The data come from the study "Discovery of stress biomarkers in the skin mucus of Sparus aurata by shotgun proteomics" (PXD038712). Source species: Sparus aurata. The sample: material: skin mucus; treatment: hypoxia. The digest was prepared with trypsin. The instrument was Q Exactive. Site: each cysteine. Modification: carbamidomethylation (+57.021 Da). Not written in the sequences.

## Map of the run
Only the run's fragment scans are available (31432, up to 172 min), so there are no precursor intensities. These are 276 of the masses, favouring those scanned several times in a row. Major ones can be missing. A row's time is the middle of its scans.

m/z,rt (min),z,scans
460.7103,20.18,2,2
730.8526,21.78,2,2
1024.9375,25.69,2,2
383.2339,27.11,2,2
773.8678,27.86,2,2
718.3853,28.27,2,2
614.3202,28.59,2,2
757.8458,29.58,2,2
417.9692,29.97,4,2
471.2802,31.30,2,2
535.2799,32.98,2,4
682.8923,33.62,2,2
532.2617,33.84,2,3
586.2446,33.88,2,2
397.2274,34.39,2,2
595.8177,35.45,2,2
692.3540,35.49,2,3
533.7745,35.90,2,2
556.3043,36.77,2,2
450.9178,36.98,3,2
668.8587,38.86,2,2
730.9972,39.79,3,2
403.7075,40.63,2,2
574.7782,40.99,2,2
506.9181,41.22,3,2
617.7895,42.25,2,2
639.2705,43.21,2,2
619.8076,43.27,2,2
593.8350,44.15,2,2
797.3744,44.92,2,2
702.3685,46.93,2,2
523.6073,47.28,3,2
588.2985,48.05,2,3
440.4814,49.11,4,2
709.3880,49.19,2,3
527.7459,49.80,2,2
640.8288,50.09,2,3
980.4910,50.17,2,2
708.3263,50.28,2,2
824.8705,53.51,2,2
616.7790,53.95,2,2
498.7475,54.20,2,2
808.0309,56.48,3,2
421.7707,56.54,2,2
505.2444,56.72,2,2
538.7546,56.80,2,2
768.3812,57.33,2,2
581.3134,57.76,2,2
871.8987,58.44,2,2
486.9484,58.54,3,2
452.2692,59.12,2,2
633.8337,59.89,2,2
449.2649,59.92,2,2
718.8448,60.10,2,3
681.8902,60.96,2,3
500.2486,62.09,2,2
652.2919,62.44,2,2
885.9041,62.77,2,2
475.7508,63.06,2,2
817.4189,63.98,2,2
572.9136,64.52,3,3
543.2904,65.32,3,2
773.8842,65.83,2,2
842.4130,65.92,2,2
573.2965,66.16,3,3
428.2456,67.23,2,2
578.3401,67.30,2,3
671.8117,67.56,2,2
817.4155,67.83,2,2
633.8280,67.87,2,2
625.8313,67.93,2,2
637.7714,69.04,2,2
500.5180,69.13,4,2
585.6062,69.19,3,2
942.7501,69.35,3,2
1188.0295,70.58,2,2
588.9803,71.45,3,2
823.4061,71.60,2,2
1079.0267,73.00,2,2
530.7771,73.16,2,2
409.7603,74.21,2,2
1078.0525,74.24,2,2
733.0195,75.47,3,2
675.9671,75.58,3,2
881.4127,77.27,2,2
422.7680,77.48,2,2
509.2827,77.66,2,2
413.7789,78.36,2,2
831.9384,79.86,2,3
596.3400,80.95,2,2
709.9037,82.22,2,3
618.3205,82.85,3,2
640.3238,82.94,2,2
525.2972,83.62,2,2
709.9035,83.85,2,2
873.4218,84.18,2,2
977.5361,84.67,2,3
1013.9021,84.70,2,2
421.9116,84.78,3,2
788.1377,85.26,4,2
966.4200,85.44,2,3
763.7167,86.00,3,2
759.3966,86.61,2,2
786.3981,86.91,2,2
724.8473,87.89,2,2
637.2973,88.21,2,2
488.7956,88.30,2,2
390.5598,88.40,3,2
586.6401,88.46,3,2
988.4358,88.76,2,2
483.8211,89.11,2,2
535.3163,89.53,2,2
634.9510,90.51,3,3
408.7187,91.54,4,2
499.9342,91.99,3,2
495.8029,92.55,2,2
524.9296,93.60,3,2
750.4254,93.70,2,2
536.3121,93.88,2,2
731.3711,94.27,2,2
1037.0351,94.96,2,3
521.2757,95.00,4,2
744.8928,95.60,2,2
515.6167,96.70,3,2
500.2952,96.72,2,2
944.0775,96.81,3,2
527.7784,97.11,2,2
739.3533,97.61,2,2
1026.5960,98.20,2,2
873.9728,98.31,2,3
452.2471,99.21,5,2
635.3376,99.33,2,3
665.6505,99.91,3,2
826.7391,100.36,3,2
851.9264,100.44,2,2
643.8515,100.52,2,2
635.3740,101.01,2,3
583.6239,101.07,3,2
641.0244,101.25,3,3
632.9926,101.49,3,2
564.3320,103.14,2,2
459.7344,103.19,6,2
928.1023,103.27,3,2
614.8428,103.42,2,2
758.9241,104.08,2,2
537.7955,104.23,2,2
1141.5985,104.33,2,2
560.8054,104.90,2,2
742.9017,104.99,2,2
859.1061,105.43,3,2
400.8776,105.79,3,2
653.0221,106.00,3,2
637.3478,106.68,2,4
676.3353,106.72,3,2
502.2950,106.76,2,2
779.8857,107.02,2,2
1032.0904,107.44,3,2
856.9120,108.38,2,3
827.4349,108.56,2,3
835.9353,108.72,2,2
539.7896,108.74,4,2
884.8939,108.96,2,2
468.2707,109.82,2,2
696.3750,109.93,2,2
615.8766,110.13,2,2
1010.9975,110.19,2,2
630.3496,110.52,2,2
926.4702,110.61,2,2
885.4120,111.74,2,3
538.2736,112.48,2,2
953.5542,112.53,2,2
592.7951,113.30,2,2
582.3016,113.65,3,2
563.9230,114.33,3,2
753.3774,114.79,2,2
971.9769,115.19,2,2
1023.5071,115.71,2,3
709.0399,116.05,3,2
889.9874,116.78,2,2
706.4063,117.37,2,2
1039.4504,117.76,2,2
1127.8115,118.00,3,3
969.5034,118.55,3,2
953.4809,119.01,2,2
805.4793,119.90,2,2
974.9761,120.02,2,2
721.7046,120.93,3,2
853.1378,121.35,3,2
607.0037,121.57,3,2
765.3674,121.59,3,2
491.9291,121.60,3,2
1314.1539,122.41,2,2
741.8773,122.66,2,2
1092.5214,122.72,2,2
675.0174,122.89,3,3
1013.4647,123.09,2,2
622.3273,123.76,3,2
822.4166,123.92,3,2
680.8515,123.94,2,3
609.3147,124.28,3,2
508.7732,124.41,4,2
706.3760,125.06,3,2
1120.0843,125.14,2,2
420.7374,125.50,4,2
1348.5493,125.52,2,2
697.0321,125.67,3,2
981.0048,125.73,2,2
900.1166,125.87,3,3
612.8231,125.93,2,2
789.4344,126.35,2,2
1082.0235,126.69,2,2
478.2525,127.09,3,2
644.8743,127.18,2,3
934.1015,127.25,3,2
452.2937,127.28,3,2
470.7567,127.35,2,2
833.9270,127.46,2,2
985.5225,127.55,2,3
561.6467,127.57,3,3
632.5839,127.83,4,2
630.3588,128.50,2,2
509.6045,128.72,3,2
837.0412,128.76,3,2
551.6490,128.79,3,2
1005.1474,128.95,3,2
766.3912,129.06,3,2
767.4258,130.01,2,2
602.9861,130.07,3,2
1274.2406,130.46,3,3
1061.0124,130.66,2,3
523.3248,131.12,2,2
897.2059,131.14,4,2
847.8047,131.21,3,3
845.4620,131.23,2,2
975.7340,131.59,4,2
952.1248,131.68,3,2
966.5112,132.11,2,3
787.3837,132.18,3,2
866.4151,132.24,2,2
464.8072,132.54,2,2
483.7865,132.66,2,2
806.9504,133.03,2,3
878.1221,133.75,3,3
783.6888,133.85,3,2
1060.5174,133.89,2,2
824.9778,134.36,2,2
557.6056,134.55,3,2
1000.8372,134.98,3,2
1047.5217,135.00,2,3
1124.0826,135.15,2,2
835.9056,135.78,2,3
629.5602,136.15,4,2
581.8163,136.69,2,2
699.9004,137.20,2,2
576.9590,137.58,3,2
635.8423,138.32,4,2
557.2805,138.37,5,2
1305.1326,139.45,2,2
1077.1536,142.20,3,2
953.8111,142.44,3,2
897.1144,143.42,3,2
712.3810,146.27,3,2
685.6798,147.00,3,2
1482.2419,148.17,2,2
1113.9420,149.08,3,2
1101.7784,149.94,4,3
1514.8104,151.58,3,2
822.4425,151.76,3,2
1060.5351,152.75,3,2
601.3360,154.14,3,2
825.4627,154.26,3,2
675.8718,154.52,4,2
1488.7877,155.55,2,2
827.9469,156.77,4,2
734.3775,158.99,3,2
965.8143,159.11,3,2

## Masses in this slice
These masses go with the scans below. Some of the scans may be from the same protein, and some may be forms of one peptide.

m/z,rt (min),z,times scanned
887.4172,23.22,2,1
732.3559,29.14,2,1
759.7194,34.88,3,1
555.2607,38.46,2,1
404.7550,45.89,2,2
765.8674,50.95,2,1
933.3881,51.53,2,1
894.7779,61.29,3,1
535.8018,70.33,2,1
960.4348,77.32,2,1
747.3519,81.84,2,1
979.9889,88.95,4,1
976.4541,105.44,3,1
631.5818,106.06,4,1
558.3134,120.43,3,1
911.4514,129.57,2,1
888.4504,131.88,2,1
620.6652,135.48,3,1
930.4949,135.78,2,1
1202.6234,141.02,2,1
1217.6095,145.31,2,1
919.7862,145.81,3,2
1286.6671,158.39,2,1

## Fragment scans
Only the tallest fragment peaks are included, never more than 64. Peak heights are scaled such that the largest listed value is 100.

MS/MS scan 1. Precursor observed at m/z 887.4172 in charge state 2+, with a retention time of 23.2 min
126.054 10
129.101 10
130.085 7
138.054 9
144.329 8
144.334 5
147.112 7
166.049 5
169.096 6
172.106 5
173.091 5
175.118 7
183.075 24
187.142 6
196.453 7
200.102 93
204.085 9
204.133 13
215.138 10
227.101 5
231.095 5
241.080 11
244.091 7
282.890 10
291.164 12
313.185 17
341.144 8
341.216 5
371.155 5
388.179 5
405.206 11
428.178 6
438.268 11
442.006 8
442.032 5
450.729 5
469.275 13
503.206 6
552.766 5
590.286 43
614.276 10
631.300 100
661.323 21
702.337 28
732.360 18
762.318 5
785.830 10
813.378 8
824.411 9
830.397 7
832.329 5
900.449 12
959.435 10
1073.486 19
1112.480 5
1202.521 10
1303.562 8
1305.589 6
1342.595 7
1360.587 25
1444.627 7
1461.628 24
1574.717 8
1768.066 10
Ranked matches:
1. AQLTGTENEQAPENSGK | 99%
From: PDZ and LIM domain 5b (PDLIM5, A0A671XU18)
Explained peaks: 129.101 y1-H2O | 130.085 y1-NH3 | 147.112 y1 | 169.096 int(AP) | 172.106 a2 | 183.075 b2-NH3 | 187.142 int(LT-CO) | 200.102 b2 | 204.133 y2 | 215.138 int(LT) | 227.101 int(PE) | 231.095 int(TE) | 244.091 int(EN) | 291.164 y3 | 313.185 b3 | 341.144 int(PEN) | 388.179 y4-NH3 | 405.206 y4 | 428.178 int(PENS) | 614.276 y6-NH3 | 631.300 y6 | 702.337 y7 | 830.397 y8 | 959.435 y9 | 1073.486 y10 | 1202.521 y11 | 1303.562 y12 | 1360.587 y13 | 1461.628 y14 | 1574.717 y15

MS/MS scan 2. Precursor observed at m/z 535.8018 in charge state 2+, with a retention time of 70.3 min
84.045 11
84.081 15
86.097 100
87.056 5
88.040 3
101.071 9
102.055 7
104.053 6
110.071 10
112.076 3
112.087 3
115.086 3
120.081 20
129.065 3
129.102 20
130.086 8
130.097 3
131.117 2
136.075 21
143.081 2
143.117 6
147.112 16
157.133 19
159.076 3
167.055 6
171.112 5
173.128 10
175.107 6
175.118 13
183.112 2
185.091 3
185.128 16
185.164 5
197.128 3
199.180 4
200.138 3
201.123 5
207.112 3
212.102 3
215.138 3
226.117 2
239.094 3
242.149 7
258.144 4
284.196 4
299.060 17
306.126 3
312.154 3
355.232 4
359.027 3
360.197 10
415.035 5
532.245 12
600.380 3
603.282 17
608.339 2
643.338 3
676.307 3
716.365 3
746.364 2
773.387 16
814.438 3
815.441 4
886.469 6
Ranked matches:
1. ALLGLAGDGAGR | 99%
From: Striatin (STRN, A0A671UC45)
Explained peaks: 86.097 imm L/I | 88.040 imm D | 101.071 int(AG-CO) | 112.087 imm R-NH3 | 129.065 int(AG) | 143.117 int(LG-CO) | 157.133 a2 | 171.112 int(LG) | 175.118 y1 | 185.128 b2 | 242.149 int(GLA) | 284.196 int(LLG) | 355.232 b4 | 360.197 y4 | 532.245 y6 | 603.282 y7 | 716.365 y8 | 773.387 y9 | 886.469 y10

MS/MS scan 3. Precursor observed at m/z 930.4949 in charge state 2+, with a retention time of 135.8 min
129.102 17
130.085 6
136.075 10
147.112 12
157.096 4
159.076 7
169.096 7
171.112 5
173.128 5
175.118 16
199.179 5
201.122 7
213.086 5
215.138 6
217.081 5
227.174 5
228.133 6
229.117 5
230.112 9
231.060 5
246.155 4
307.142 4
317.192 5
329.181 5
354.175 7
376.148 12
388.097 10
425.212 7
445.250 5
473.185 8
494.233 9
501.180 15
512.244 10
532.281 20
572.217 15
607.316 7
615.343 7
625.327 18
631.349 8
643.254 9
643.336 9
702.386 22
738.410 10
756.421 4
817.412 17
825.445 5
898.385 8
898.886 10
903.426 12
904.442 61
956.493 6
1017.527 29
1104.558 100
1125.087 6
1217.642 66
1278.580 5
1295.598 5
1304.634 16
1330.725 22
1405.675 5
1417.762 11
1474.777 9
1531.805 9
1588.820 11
Ranked matches:
1. TGLGGGSLLSLSDAVSQAAR | 99%
From: BCL2-associated athanogene 6 (BAG6, A0A671W2E7)
Explained peaks: 159.076 b2 | 171.112 int(GL) | 173.128 int(SL-CO) | 175.118 y1 | 199.179 int(LL-CO) | 201.122 int(SL) | 227.174 int(LL) | 228.133 int(GLG) | 246.155 y2 | 317.192 y3 | 329.181 b4 | 425.212 b6-H2O | 445.250 y4 | 512.244 b7-H2O | 532.281 y5 | 615.343 a8 | 625.327 b8-H2O | 631.349 y6 | 643.336 b8 | 702.386 y7 | 738.410 b9-H2O | 756.421 b9 | 817.412 y8 | 825.445 b10-H2O | 904.442 y9 | 1017.527 y10 | 1104.558 y11 | 1217.642 y12 | 1330.725 y13 | 1417.762 y14 | 1474.777 y15 | 1531.805 y16 | 1588.820 y17

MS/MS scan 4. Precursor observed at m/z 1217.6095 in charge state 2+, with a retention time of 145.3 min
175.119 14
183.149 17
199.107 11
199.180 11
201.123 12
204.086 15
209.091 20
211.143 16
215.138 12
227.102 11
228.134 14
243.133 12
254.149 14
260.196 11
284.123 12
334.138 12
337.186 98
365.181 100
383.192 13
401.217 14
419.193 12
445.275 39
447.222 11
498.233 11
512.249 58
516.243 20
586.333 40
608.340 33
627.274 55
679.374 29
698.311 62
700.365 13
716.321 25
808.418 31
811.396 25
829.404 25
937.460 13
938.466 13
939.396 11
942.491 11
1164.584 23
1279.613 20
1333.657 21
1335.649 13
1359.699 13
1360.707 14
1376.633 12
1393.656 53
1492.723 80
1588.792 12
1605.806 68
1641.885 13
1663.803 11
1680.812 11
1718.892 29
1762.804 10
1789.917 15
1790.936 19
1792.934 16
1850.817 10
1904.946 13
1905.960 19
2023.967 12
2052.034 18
Ranked matches:
1. EPGVFDAIIVNDNLEEAYGQLK | 99%
From: Guanylate kinase (GUK1, A0A671TWK8)
Explained peaks: 199.107 a2 | 209.091 b2-H2O | 215.138 int(LE-CO) | 227.102 b2 | 228.134 int(NL) | 243.133 int(LE) | 254.149 int(PGV) | 260.196 y2 | 284.123 b3 | 334.138 int(FDA) | 365.181 b4-H2O | 383.192 b4 | 401.217 int(PGVF) | 419.193 int(GVFD) | 445.275 y4 | 447.222 int(FDAI) | 512.249 b5-H2O | 516.243 int(PGVFD) | 608.340 y5 | 627.274 b6-H2O | 679.374 y6 | 698.311 b7-H2O | 716.321 b7 | 808.418 y7 | 811.396 b8-H2O | 829.404 b8 | 937.460 y8 | 938.466 y8 isotope | 942.491 b9 | 1164.584 y10 | 1279.613 y11 | 1376.633 y12-NH3 | 1393.656 y12 | 1492.723 y13 | 1588.792 y14-NH3 | 1605.806 y14 | 1718.892 y15 | 1789.917 y16 | 1904.946 y17 | 1905.960 y17 isotope | 2052.034 y18

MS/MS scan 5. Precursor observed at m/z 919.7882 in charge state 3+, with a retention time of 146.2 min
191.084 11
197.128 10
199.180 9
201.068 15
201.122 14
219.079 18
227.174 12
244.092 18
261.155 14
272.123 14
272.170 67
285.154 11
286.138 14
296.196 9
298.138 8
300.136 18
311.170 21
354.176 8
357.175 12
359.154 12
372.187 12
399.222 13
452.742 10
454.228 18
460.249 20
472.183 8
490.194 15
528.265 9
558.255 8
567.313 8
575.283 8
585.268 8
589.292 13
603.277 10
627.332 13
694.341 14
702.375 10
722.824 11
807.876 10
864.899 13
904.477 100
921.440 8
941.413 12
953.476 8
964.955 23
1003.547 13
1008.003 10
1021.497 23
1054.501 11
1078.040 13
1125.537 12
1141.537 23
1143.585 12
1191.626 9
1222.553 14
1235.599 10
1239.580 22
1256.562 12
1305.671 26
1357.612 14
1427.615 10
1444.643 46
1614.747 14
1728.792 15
Ranked matches:
1. MSVGDIILSINGISTDGMNHLEAQNK | 99%
From: PDZ and LIM domain 5b (PDLIM5, A0A671XU18)
Explained peaks: 191.084 a2 | 199.180 int(II-CO) | 201.068 b2-H2O | 201.122 int(LS) | 219.079 b2 | 227.174 int(II) | 261.155 y2 | 272.123 int(VGD) | 285.154 int(ING) | 286.138 int(GDI) | 300.136 b3-H2O | 359.154 int(SVGD) | 372.187 y3-NH3 | 399.222 int(GDII) | 460.249 y4 | 472.183 b5-H2O | 490.194 b5 | 575.283 a6 | 585.268 b6-H2O | 589.292 y5 | 603.277 b6 | 702.375 y6 | 722.824 y13++ | 807.876 y15++ | 864.899 y16++ | 921.440 y17++ | 953.476 y8 | 964.955 y18++ | 1021.497 y19++ | 1078.040 y20++ | 1141.537 y10 | 1256.562 y11 | 1357.612 y12 | 1427.615 y13-NH3 | 1444.643 y13 | 1614.747 y15 | 1728.792 y16

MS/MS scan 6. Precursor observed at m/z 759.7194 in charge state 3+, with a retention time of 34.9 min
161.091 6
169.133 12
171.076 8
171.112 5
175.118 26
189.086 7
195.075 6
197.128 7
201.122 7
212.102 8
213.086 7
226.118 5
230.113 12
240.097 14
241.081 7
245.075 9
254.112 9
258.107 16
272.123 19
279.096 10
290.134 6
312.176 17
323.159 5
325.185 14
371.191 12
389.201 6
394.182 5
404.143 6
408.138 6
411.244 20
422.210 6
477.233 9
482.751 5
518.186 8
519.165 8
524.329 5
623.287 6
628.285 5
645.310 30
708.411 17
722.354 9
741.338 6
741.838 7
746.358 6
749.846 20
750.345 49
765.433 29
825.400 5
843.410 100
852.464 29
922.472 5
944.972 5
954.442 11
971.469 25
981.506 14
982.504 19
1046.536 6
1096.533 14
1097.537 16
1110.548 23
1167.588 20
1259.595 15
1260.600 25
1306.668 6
Ranked matches:
1. TSTVVTQHQQPVQPTPMQNR | 99%
From: PDZ and LIM domain protein 7 (PDLIM7, A0A671UTD6)
Explained peaks: 161.091 a2 | 169.133 int(PV-CO) | 171.076 b2-H2O | 175.118 y1 | 189.086 b2 | 197.128 int(PV) | 201.122 int(TV) | 212.102 int(TQ-H2O) | 226.118 int(QP) | 230.113 int(TQ) | 272.123 b3-H2O | 290.134 b3 | 323.159 y5++ | 325.185 int(QPV) | 371.191 b4-H2O | 389.201 b4 | 394.182 int(QHQ) | 422.210 y7++ | 477.233 y8-H2O++ | 628.285 y5-NH3 | 645.310 y5 | 746.358 y6 | 825.400 y7-H2O | 843.410 y7 | 944.972 y16++ | 954.442 y8-NH3 | 971.469 y8 | 1110.548 b10 | 1167.588 y10 | 1306.668 b12
Likely co-fragmented peptide: QEYDESGPSIVHR, charge 2, m/z 758.85; its peaks: 258.107 b2 | 312.176 y2 | 411.244 y3 | 524.329 y4 | 708.411 y6 | 765.433 y7 | 852.464 y8 | 981.506 y9 | 1096.533 y10 | 1259.595 y11

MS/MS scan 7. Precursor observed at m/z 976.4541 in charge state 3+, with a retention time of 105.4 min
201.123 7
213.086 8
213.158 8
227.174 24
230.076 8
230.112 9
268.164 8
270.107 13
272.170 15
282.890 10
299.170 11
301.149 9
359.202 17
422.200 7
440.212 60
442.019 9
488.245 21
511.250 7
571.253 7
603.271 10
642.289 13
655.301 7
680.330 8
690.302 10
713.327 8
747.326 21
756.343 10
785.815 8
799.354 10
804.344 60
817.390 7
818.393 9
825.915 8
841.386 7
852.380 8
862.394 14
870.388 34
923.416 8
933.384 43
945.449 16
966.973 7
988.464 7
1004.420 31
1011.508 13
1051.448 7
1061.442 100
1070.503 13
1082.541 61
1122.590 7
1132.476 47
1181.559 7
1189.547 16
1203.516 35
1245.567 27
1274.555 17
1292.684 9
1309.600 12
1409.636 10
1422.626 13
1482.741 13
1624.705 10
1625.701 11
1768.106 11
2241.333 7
Ranked matches:
1. VLPGDLGSSGGAAPLGGDMAAAGAEGGSDESPR via the M+1 peak | 99%
From: BCL2-associated athanogene 6 (BAG6, A0A671W2E7)
Explained peaks: 213.158 b2 | 230.076 int(GGD) | 268.164 int(LPG) | 270.107 int(PGD) | 272.170 y2 | 359.202 y3 | 440.212 int(PGDLG) | 488.245 y4 | 571.253 int(PLGGDM) | 603.271 y5 | 690.302 y6 | 747.326 y7 | 804.344 y8 | 933.384 y9 | 1004.420 y10 | 1011.508 b12 | 1061.442 y11 | 1082.541 b13 | 1132.476 y12 | 1203.516 y13 | 1274.555 y14 | 1292.684 b15

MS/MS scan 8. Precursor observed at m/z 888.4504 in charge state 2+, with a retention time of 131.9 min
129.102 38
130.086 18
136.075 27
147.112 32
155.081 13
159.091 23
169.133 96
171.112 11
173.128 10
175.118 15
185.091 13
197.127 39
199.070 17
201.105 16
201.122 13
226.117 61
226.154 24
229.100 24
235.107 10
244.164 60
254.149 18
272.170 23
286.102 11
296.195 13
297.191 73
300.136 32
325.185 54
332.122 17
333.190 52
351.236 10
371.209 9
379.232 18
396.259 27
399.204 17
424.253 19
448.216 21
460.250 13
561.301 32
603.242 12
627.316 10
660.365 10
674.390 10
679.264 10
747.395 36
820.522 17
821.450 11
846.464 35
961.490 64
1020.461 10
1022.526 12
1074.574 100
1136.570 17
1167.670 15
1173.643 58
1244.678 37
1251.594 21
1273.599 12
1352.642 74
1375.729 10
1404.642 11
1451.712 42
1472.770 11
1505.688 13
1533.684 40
Ranked matches:
1. DTSPMAVLDVSSLSTPR | 90%
From: Exocyst complex component Sec8 (EXOC4, A0A671Z1S1)
Explained peaks: 175.118 y1 | 199.070 b2-H2O | 272.170 y2 | 286.102 b3-H2O | 300.136 int(PMA) | 399.204 int(PMAV) | 460.250 y4 | 603.242 b6 | 627.316 int(PMAVLD) | 660.365 y6 | 747.395 y7 | 846.464 y8 | 961.490 y9 | 1074.574 y10 | 1173.643 y11 | 1244.678 y12 | 1375.729 y13 | 1472.770 y14
Likely co-fragmented peptide: AGPVVTDNSNFILDWK, charge 2, m/z 888.45; its peaks: 147.112 y1 | 226.117 b3 | 325.185 b4 | 333.190 y2 | 424.253 b5 | 448.216 y3 | 561.301 y4 | 821.450 y6 | 1022.526 y8 | 1136.570 y9 | 1251.594 y10 | 1352.642 y11 | 1451.712 y12

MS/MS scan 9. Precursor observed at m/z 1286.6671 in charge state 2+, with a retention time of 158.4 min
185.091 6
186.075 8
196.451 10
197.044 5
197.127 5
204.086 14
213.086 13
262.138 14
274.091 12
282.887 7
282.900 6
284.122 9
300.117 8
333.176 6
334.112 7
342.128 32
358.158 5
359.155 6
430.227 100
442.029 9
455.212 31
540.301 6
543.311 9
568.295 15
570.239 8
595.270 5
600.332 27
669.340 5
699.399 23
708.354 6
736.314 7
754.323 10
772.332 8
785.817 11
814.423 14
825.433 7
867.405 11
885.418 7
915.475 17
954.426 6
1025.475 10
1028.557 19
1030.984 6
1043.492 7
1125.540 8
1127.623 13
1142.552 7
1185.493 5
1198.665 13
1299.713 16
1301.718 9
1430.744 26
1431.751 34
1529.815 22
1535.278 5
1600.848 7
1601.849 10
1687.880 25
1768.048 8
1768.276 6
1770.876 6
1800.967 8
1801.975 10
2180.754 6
Ranked matches:
1. DTTPDELLSAVMTAVLTDVGLPADK | 90%
From: Acetyl-CoA acyltransferase 1 (ACAA1, A0A671VMM4)
Explained peaks: 185.091 int(PD-CO) | 213.086 int(PD) | 262.138 y2 | 284.122 int(PAD) | 300.117 b3-H2O | 333.176 y3 | 342.128 int(PDE) | 358.158 int(DEL) | 430.227 y4 | 455.212 int(PDEL) | 543.311 y5 | 568.295 int(PDELL) | 600.332 y6 | 699.399 y7 | 754.323 b7-H2O | 772.332 b7 | 814.423 y8 | 867.405 b8-H2O | 885.418 b8 | 915.475 y9 | 1025.475 b10-H2O | 1028.557 y10 | 1043.492 b10 | 1127.623 y11 | 1142.552 b11 | 1198.665 y12 | 1299.713 y13 | 1430.744 y14 | 1431.751 y14 isotope | 1529.815 y15 | 1600.848 y16 | 1601.849 y16 isotope | 1687.880 y17 | 1800.967 y18 | 1801.975 y18 isotope

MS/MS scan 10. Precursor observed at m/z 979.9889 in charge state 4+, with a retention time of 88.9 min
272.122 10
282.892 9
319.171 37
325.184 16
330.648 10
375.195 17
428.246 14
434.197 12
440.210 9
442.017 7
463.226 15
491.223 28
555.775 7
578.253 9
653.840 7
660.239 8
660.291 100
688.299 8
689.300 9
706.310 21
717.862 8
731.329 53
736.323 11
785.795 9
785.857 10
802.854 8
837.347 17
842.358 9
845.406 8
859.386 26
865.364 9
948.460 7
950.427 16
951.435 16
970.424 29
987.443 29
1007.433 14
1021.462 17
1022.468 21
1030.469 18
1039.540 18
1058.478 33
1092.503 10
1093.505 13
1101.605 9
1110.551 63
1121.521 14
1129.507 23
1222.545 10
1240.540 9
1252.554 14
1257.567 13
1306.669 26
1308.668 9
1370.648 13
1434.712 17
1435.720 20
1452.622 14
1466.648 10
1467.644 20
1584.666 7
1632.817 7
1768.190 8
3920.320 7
Ranked matches:
1. TSTVVTQHQQPVQPTPMQNRSSILQAAQQAPEDSGR via the M+1 peak | 70%
2. TSTVVTQHQQPVQPTPMQN[Deamidated]RSSILQAAQQAPEDSGR | 15%
The extra dalton could be deamidation or an isotope peak.
From: PDZ and LIM domain protein 7 (PDLIM7, A0A671UTD6)
Explained peaks for the first candidate: 272.122 b3-H2O | 319.171 y3 | 325.184 int(QPV) | 330.648 y6++ | 428.246 int(VVTQ) | 434.197 y4 | 555.775 b10++ | 653.840 b12++ | 660.291 y6 | 717.862 b13++ | 731.329 y7 | 842.358 y8-NH3 | 859.386 y8 | 970.424 y9-NH3 | 987.443 y9 | 1058.478 y10 | 1093.505 b10-NH3 | 1110.551 b10 | 1129.507 y11 | 1240.540 y12-NH3 | 1257.567 y12 | 1306.669 b12 | 1370.648 y13 | 1434.712 b13 | 1435.720 b13 isotope | 1632.817 b15

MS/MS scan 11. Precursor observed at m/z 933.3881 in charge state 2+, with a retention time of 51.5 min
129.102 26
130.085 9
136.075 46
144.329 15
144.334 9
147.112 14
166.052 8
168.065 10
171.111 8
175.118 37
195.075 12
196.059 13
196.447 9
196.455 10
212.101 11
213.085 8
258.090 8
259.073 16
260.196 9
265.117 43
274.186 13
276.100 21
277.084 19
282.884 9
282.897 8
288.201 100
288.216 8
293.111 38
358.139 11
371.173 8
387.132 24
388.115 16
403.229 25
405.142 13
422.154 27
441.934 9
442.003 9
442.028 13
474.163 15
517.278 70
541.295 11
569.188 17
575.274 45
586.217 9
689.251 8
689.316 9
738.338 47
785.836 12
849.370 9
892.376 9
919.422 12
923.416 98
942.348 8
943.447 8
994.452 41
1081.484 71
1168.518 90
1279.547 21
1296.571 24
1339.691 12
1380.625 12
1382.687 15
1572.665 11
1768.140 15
Ranked matches: not identified

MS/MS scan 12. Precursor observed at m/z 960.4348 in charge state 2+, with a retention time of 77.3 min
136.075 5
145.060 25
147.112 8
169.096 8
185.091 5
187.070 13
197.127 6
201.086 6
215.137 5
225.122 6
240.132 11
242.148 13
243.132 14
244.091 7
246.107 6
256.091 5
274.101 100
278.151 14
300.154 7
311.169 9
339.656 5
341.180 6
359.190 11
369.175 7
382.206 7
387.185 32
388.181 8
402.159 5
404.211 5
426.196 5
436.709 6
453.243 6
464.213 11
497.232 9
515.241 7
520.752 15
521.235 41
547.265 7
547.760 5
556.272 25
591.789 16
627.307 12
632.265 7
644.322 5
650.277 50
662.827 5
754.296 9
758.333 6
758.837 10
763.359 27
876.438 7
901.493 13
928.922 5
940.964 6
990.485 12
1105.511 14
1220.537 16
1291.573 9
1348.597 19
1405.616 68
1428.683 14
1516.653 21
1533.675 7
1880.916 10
Ranked matches:
1. SGELQGGADDNLIEGGEMK | 99%
From: Exocyst complex component Sec8 (EXOC4, A0A671Z1S1)
Explained peaks: 145.060 b2 | 147.112 y1 | 187.070 int(GE) | 215.137 int(EL-CO) | 225.122 int(EL-H2O) | 242.148 int(LQ) | 243.132 int(EL) | 244.091 int(GAD) | 246.107 a3 | 256.091 b3-H2O | 274.101 b3 | 278.151 y2 | 300.154 int(GEL) | 359.190 a4 | 369.175 b4-H2O | 387.185 b4 | 464.213 y4 | 497.232 b5-H2O | 515.241 b5 | 521.235 y5 | 632.265 y6-H2O | 650.277 y6 | 758.333 y15-H2O++ | 758.837 y15-H2O++ isotope | 763.359 y7 | 876.438 y8 | 990.485 y9 | 1105.511 y10 | 1220.537 y11 | 1291.573 y12 | 1348.597 y13 | 1405.616 y14 | 1516.653 y15-NH3 | 1533.675 y15

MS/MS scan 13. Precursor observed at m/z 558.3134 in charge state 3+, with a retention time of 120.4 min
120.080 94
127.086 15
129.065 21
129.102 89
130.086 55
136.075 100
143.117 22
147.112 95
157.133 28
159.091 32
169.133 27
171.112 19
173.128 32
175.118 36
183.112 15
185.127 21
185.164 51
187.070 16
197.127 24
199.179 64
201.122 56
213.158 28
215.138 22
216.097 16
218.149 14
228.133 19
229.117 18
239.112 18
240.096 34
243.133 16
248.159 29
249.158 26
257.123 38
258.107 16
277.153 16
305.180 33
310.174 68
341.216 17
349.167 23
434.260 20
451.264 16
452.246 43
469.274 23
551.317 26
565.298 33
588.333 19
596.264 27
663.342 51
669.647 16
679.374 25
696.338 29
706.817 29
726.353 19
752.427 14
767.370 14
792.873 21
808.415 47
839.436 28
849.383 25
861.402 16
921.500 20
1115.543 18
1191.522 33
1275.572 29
Ranked matches:
1. IVQQPSVLEQVFSAK | 99%
From: Ubiquitin-like modifier-activating enzyme ATG7 (ATG7, A0A671W3V5)
Explained peaks: 120.080 imm F | 129.102 y1-H2O | 130.086 y1-NH3 | 147.112 y1 | 185.164 a2 | 201.122 y2-NH3 | 213.158 b2 | 218.149 y2 | 305.180 y3 | 341.216 b3 | 451.264 b4-H2O | 452.246 y4 | 469.274 b4 | 551.317 y5 | 679.374 y6 | 752.427 b7 | 808.415 y7 | 921.500 y8

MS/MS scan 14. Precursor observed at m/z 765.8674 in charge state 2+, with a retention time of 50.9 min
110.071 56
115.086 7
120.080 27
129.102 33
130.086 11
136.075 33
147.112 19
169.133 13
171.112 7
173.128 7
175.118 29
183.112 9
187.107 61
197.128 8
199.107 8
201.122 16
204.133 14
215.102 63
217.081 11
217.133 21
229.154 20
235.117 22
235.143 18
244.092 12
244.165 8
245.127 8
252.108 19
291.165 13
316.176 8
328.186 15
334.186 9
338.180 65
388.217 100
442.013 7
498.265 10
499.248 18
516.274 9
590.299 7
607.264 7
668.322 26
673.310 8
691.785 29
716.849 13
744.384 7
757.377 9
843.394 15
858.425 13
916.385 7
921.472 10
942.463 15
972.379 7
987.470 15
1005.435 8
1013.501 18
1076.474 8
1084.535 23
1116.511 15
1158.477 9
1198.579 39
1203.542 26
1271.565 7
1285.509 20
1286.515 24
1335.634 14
Ranked matches:
1. DVLSEENEVQPSGK | 99%
From: long-chain-fatty-acid--CoA ligase (ACSL4, A0A671YZB9)
Explained peaks: 129.102 y1-H2O | 130.086 y1-NH3 | 147.112 y1 | 187.107 a2 | 204.133 y2 | 215.102 b2 | 291.165 y3 | 328.186 b3 | 388.217 y4 | 498.265 y5-H2O | 499.248 y5-NH3 | 516.274 y5 | 744.384 y7 | 858.425 y8 | 916.385 b8 | 987.470 y9 | 1116.511 y10 | 1203.542 y11

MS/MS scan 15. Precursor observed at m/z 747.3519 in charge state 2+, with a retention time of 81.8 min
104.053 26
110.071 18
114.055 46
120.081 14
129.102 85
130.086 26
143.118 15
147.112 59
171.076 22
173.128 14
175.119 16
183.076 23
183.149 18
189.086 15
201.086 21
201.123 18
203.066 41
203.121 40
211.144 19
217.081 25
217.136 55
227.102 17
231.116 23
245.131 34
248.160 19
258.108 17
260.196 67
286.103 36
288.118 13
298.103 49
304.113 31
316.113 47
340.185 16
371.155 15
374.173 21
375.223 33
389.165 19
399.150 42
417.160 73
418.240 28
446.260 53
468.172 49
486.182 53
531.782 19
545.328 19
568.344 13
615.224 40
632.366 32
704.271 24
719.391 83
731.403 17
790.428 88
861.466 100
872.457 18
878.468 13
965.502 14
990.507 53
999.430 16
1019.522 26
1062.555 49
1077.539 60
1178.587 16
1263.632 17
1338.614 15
Ranked matches:
1. [Acetyl]-ASDTSEAASSVADLK | 99%
From: Ubiquitin-like modifier-activating enzyme ATG7 (ATG7, A0A671W3V5)
Explained peaks: 114.055 b1 | 129.102 y1-H2O | 130.086 y1-NH3 | 147.112 y1 | 171.076 int(TS-H2O) | 183.076 b2-H2O | 189.086 int(TS) | 201.086 b2 | 203.066 int(SD) | 217.081 int(DT) | 260.196 y2 | 286.103 int(SDT-H2O) | 288.118 a3 | 298.103 b3-H2O | 304.113 int(SDT) | 316.113 b3 | 375.223 y3 | 389.165 a4 | 399.150 b4-H2O | 417.160 b4 | 446.260 y4 | 486.182 b5-H2O | 545.328 y5 | 615.224 b6-H2O | 632.366 y6 | 704.271 b7 | 719.391 y7 | 790.428 y8 | 861.466 y9 | 990.507 y10 | 1077.539 y11 | 1178.587 y12
Likely co-fragmented peptide: MVSNPSFVVDGVSR, charge 2, m/z 747.37; its peaks: 175.119 y1 | 231.116 b2 | 418.240 y4 | 731.403 y7 | 878.468 y8 | 965.502 y9 | 1062.555 y10 | 1263.632 y12

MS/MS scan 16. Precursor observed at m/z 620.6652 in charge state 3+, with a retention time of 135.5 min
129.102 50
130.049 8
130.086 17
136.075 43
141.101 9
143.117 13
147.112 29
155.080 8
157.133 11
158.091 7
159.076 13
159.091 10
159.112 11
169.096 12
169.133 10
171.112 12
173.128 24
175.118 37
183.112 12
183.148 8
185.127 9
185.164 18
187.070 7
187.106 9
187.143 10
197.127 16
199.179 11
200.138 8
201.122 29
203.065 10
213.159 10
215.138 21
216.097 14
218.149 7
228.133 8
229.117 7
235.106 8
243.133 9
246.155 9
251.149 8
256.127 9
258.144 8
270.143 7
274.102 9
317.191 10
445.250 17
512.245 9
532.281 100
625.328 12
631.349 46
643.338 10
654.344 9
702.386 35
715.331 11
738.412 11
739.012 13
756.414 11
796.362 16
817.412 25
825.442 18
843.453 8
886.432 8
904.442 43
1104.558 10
The same neutral mass as scan 3, in a different charge state and at about the same time. Recurring here: scan 3's y3, y4, y5, y6, y7, y8, y9 and y11.
Ranked matches:
1. TGLGGGSLLSLSDAVSQAAR | 99%
From: BCL2-associated athanogene 6 (BAG6, A0A671W2E7)
Explained peaks: 143.117 int(GL-CO) | 158.091 y1-NH3 | 159.076 b2 | 159.112 int(VS-CO) | 169.096 int(VS-H2O) | 171.112 int(GL) | 173.128 int(SL-CO) | 175.118 y1 | 183.112 int(SL-H2O) | 187.070 int(DA) | 187.106 int(VS) | 201.122 int(SL) | 203.065 int(SD) | 216.097 int(SQ) | 228.133 int(GLG) | 246.155 y2 | 258.144 int(GSL) | 274.102 int(SDA) | 317.191 y3 | 445.250 y4 | 512.245 b7-H2O | 532.281 y5 | 625.328 b8-H2O | 631.349 y6 | 643.338 b8 | 702.386 y7 | 738.412 b9-H2O | 756.414 b9 | 817.412 y8 | 825.442 b10-H2O | 843.453 b10 | 886.432 y9-H2O | 904.442 y9 | 1104.558 y11

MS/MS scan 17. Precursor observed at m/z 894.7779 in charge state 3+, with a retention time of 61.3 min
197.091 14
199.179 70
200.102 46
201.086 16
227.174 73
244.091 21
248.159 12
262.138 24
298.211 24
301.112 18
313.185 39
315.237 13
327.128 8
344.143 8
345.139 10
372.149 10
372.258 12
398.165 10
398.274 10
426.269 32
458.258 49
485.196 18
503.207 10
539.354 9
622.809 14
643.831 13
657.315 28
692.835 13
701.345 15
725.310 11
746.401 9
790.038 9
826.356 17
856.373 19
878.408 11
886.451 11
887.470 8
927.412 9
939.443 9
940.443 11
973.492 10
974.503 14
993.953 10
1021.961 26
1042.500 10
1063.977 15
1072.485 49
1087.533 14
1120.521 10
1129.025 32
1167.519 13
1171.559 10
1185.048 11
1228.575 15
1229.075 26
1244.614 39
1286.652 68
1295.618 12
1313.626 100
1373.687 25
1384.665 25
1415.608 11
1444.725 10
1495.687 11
Ranked matches:
1. ILAQLTGTENEQAPENSGKNEPVDK | 99%
From: PDZ and LIM domain 5b (PDLIM5, A0A671XU18)
Explained peaks: 199.179 a2 | 200.102 int(AQ) | 227.174 b2 | 244.091 int(EN) | 262.138 y2 | 298.211 b3 | 313.185 int(LAQ) | 327.128 int(TEN-H2O) | 345.139 int(TEN) | 372.149 int(NEQ) | 398.274 a4 | 426.269 b4 | 458.258 y4 | 485.196 int(PENSG) | 539.354 b5 | 657.315 y12++ | 692.835 y13++ | 701.345 y6 | 878.408 y16++ | 886.451 y8 | 973.492 y9 | 1021.961 y19++ | 1063.977 y20-NH3++ | 1072.485 y20++ | 1087.533 y10 | 1120.521 y21-NH3++ | 1129.025 y21++ | 1228.575 y23++ | 1229.075 y23++ isotope | 1295.618 y12-H2O | 1313.626 y12 | 1384.665 y13 | 1495.687 y14-NH3

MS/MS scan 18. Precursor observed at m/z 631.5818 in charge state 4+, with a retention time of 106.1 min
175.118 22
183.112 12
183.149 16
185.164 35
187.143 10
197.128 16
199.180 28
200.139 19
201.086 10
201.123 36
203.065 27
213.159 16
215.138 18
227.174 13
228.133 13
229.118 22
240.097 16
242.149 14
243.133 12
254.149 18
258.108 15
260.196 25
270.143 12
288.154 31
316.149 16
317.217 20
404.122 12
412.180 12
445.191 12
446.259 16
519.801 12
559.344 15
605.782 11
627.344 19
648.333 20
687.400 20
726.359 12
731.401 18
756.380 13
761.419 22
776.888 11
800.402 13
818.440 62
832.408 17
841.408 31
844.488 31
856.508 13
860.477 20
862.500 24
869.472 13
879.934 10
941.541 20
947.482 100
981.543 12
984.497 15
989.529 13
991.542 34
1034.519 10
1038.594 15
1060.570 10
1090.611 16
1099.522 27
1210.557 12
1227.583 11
Ranked matches:
1. TAGVKPITSAEQLQDDLETHELK | 90%
From: BCL2-associated athanogene 6 (BAG6, A0A671W2E7)
Explained peaks: 260.196 y2 | 605.782 y10-NH3++ | 627.344 y5 | 726.359 y12-NH3++ | 756.380 y6 | 869.472 y7 | 984.497 y8 | 1099.522 y9 | 1210.557 y10-NH3 | 1227.583 y10

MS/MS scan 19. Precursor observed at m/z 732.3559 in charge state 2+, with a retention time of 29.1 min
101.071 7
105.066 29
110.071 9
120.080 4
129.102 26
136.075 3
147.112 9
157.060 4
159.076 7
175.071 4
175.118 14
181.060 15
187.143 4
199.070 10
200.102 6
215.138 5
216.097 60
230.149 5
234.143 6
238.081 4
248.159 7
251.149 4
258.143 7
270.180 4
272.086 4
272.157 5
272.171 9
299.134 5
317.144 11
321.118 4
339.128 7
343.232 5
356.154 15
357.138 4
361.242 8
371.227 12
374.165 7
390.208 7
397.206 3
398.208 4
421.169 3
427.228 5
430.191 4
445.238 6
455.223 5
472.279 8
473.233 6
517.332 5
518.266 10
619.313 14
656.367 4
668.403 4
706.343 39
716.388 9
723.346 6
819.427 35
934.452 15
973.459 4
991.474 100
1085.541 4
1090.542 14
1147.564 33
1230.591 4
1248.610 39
Ranked matches:
1. SQTGVGDLSTQNTR | 99%
From: Exocyst complex component Sec8 (EXOC4, A0A671Z1S1)
Explained peaks: 101.071 imm Q | 159.076 int(TG) | 175.118 y1 | 199.070 b2-NH3 | 216.097 b2 | 258.143 int(TGV) | 299.134 b3-H2O | 317.144 b3 | 356.154 b4-H2O | 357.138 b4-NH3 | 374.165 b4 | 390.208 y3 | 445.238 a5 | 455.223 b5-H2O | 473.233 b5 | 518.266 y4 | 619.313 y5 | 706.343 y6 | 723.346 precursor-H2O++ | 819.427 y7 | 934.452 y8 | 973.459 y9-H2O | 991.474 y9 | 1090.542 y10 | 1147.564 y11 | 1230.591 y12-H2O | 1248.610 y12

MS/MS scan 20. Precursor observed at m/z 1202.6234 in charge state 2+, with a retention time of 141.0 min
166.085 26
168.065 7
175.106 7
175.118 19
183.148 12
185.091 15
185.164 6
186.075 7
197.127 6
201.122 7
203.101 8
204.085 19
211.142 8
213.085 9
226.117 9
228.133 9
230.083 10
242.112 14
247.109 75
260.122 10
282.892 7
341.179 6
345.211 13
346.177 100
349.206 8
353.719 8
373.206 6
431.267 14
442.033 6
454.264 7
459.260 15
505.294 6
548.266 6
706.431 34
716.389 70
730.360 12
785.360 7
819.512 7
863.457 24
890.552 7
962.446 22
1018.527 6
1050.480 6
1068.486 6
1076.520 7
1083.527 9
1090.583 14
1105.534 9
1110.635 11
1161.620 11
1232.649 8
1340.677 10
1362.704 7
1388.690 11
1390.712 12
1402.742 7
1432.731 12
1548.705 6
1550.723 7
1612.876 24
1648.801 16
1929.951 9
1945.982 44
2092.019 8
Ranked matches:
1. VM[Oxidation]VIPSLSEAEAANLFPNGVTTK | 99%
From: Peroxiredoxin-6 (prdx6, A0A671V7L5)
Explained peaks: 175.106 int(TT-CO) | 183.148 int(IP-CO) | 185.091 int(PS) | 201.122 int(SL) | 203.101 int(TT) | 211.142 int(IP) | 228.133 int(NL) | 247.109 b2 | 346.177 b3 | 349.206 y3 | 431.267 a4 | 459.260 b4 | 505.294 y5 | 716.389 y7 | 863.457 y8 | 1090.583 y10 | 1161.620 y11 | 1232.649 y12 | 1432.731 y14 | 1648.801 y16 | 1945.982 y19

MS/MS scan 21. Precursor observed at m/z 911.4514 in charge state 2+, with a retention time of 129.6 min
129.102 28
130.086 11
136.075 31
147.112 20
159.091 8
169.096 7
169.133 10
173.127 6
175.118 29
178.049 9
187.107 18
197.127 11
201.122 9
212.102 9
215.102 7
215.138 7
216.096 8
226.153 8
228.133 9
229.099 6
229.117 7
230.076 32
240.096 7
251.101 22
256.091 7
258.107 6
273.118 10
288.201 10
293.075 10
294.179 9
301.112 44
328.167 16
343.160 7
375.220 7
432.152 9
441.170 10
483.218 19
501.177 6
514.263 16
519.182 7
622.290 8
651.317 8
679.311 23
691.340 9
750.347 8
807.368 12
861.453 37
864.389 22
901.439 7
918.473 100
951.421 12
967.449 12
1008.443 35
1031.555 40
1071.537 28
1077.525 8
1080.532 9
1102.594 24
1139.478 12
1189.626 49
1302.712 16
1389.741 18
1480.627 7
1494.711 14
Ranked matches:
1. DNAMSLSAIGPINNFTR via the M+1 peak | 90%
From: Rho GTPase activating protein 1 (ARHGAP1, A0A671YF48)
Explained peaks: 173.127 int(SL-CO) | 175.118 y1 | 201.122 int(SL) | 228.133 int(IN) | 230.076 b2 | 273.118 a3 | 301.112 b3 | 432.152 b4 | 501.177 b5-H2O | 519.182 b5 | 651.317 y5 | 861.453 y7 | 901.439 y8-NH3 | 918.473 y8 | 1031.555 y9 | 1102.594 y10 | 1189.626 y11 | 1302.712 y12 | 1389.741 y13

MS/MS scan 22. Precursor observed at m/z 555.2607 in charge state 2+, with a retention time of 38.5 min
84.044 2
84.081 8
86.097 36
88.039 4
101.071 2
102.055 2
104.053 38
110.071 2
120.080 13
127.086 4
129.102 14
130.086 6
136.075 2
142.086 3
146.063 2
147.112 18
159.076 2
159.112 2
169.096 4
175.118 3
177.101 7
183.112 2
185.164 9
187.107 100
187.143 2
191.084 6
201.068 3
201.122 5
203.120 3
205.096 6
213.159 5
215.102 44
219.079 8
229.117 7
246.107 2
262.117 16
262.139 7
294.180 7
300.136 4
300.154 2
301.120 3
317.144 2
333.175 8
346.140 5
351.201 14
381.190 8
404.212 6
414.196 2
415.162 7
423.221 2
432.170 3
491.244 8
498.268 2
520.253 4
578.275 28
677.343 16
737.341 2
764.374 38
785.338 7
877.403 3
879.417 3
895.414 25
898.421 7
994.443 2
Ranked matches:
1. DVMSVSSAADK | 99%
From: Peroxiredoxin-6 (prdx6, A0A671V7L5)
Explained peaks: 84.081 imm K-NH3 | 88.039 a1 | 104.053 imm M | 129.102 y1-H2O | 130.086 y1-NH3 | 147.112 y1 | 159.076 int(SA) | 187.107 a2 | 191.084 int(MS-CO) | 201.068 int(MS-H2O) | 215.102 b2 | 219.079 int(MS) | 246.107 int(SSA) | 262.139 y2 | 317.144 int(SSAA) | 333.175 y3 | 346.140 b3 | 404.212 y4 | 415.162 b4-H2O | 491.244 y5 | 578.275 y6 | 677.343 y7 | 764.374 y8 | 877.403 y9-H2O | 895.414 y9

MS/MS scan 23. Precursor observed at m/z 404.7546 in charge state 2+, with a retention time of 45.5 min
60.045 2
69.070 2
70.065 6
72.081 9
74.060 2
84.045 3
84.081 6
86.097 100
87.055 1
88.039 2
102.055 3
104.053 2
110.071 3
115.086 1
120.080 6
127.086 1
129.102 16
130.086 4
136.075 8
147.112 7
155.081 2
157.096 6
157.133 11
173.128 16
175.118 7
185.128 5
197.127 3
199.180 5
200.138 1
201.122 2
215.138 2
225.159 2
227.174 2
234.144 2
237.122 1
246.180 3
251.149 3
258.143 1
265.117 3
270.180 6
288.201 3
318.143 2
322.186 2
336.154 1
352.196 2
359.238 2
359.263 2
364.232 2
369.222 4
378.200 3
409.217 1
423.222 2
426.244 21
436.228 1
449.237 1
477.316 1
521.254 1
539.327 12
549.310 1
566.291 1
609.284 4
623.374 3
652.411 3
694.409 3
Ranked matches:
1. GVILGPPR | 99%
From: Ubiquitin-conjugating enzyme E2 variant 1 (A0A671UAJ3)
Explained peaks: 70.065 imm P | 72.081 imm V | 86.097 imm L/I | 127.086 int(GP-CO) | 129.102 a2 | 155.081 int(GP) | 157.096 b2 | 175.118 y1 | 199.180 int(IL-CO) | 227.174 int(IL) | 270.180 b3 | 352.196 y3-NH3 | 369.222 y3 | 409.217 y4-NH3 | 426.244 y4 | 539.327 y5 | 652.411 y6

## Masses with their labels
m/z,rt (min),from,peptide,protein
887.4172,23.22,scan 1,AQLTGTENEQAPENSGK,PDLIM5
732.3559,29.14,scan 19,SQTGVGDLSTQNTR,EXOC4
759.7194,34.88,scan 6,TSTVVTQHQQPVQPTPMQNR,PDLIM7
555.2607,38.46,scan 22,DVMSVSSAADK,prdx6
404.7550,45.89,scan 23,GVILGPPR,Ubiquitin-conjugating enzyme E2 variant 1 (A0A671UAJ3)
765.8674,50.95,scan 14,DVLSEENEVQPSGK,ACSL4
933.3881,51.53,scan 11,unknown,-
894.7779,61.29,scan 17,ILAQLTGTENEQAPENSGKNEPVDK,PDLIM5
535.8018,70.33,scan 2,ALLGLAGDGAGR,STRN
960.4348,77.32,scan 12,SGELQGGADDNLIEGGEMK,EXOC4
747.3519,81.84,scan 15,[Acetyl]-ASDTSEAASSVADLK,ATG7
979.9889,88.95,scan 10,TSTVVTQHQQPVQPTPMQNRSSILQAAQQAPEDSGR via the M+1 peak (uncertain),PDLIM7
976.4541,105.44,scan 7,VLPGDLGSSGGAAPLGGDMAAAGAEGGSDESPR via the M+1 peak,BAG6
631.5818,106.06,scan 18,TAGVKPITSAEQLQDDLETHELK,BAG6
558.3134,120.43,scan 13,IVQQPSVLEQVFSAK,ATG7
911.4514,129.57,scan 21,DNAMSLSAIGPINNFTR via the M+1 peak,ARHGAP1
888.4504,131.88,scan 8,DTSPMAVLDVSSLSTPR,EXOC4
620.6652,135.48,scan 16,TGLGGGSLLSLSDAVSQAAR,BAG6
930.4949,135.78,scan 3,TGLGGGSLLSLSDAVSQAAR,BAG6
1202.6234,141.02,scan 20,VM[Oxidation]VIPSLSEAEAANLFPNGVTTK,prdx6
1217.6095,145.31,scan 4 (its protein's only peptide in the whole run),EPGVFDAIIVNDNLEEAYGQLK,GUK1 (rests on one peptide)
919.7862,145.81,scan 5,MSVGDIILSINGISTDGMNHLEAQNK,PDLIM5
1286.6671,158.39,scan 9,DTTPDELLSAVMTAVLTDVGLPADK,ACAA1

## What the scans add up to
- Scans 1, 5 and 17: 3 peptides of PDZ and LIM domain 5b (PDLIM5, A0A671XU18). These scans cover residues 45-70 and 309-333 of its 628 residues.
- Scans 3, 7, 16 and 18: 3 peptides of BCL2-associated athanogene 6 (BAG6, A0A671W2E7). These scans cover residues 1066-1098 and 1146-1188 of its 1225 residues.
- Scans 6 and 10: 2 peptides of PDZ and LIM domain protein 7 (PDLIM7, A0A671UTD6). These scans cover residues 178-213 of its 392 residues.
- Scans 8, 12 and 19: 3 peptides of Exocyst complex component Sec8 (EXOC4, A0A671Z1S1). These scans cover residues 225-241, 474-492 and 942-955 of its 981 residues.
- Scans 13 and 15: 2 peptides of Ubiquitin-like modifier-activating enzyme ATG7 (ATG7, A0A671W3V5). These scans cover residues 2-16 and 165-179 of its 720 residues.
- Scans 20 and 22: 2 peptides of Peroxiredoxin-6 (prdx6, A0A671V7L5). These scans cover residues 84-94 and 185-207 of its 229 residues.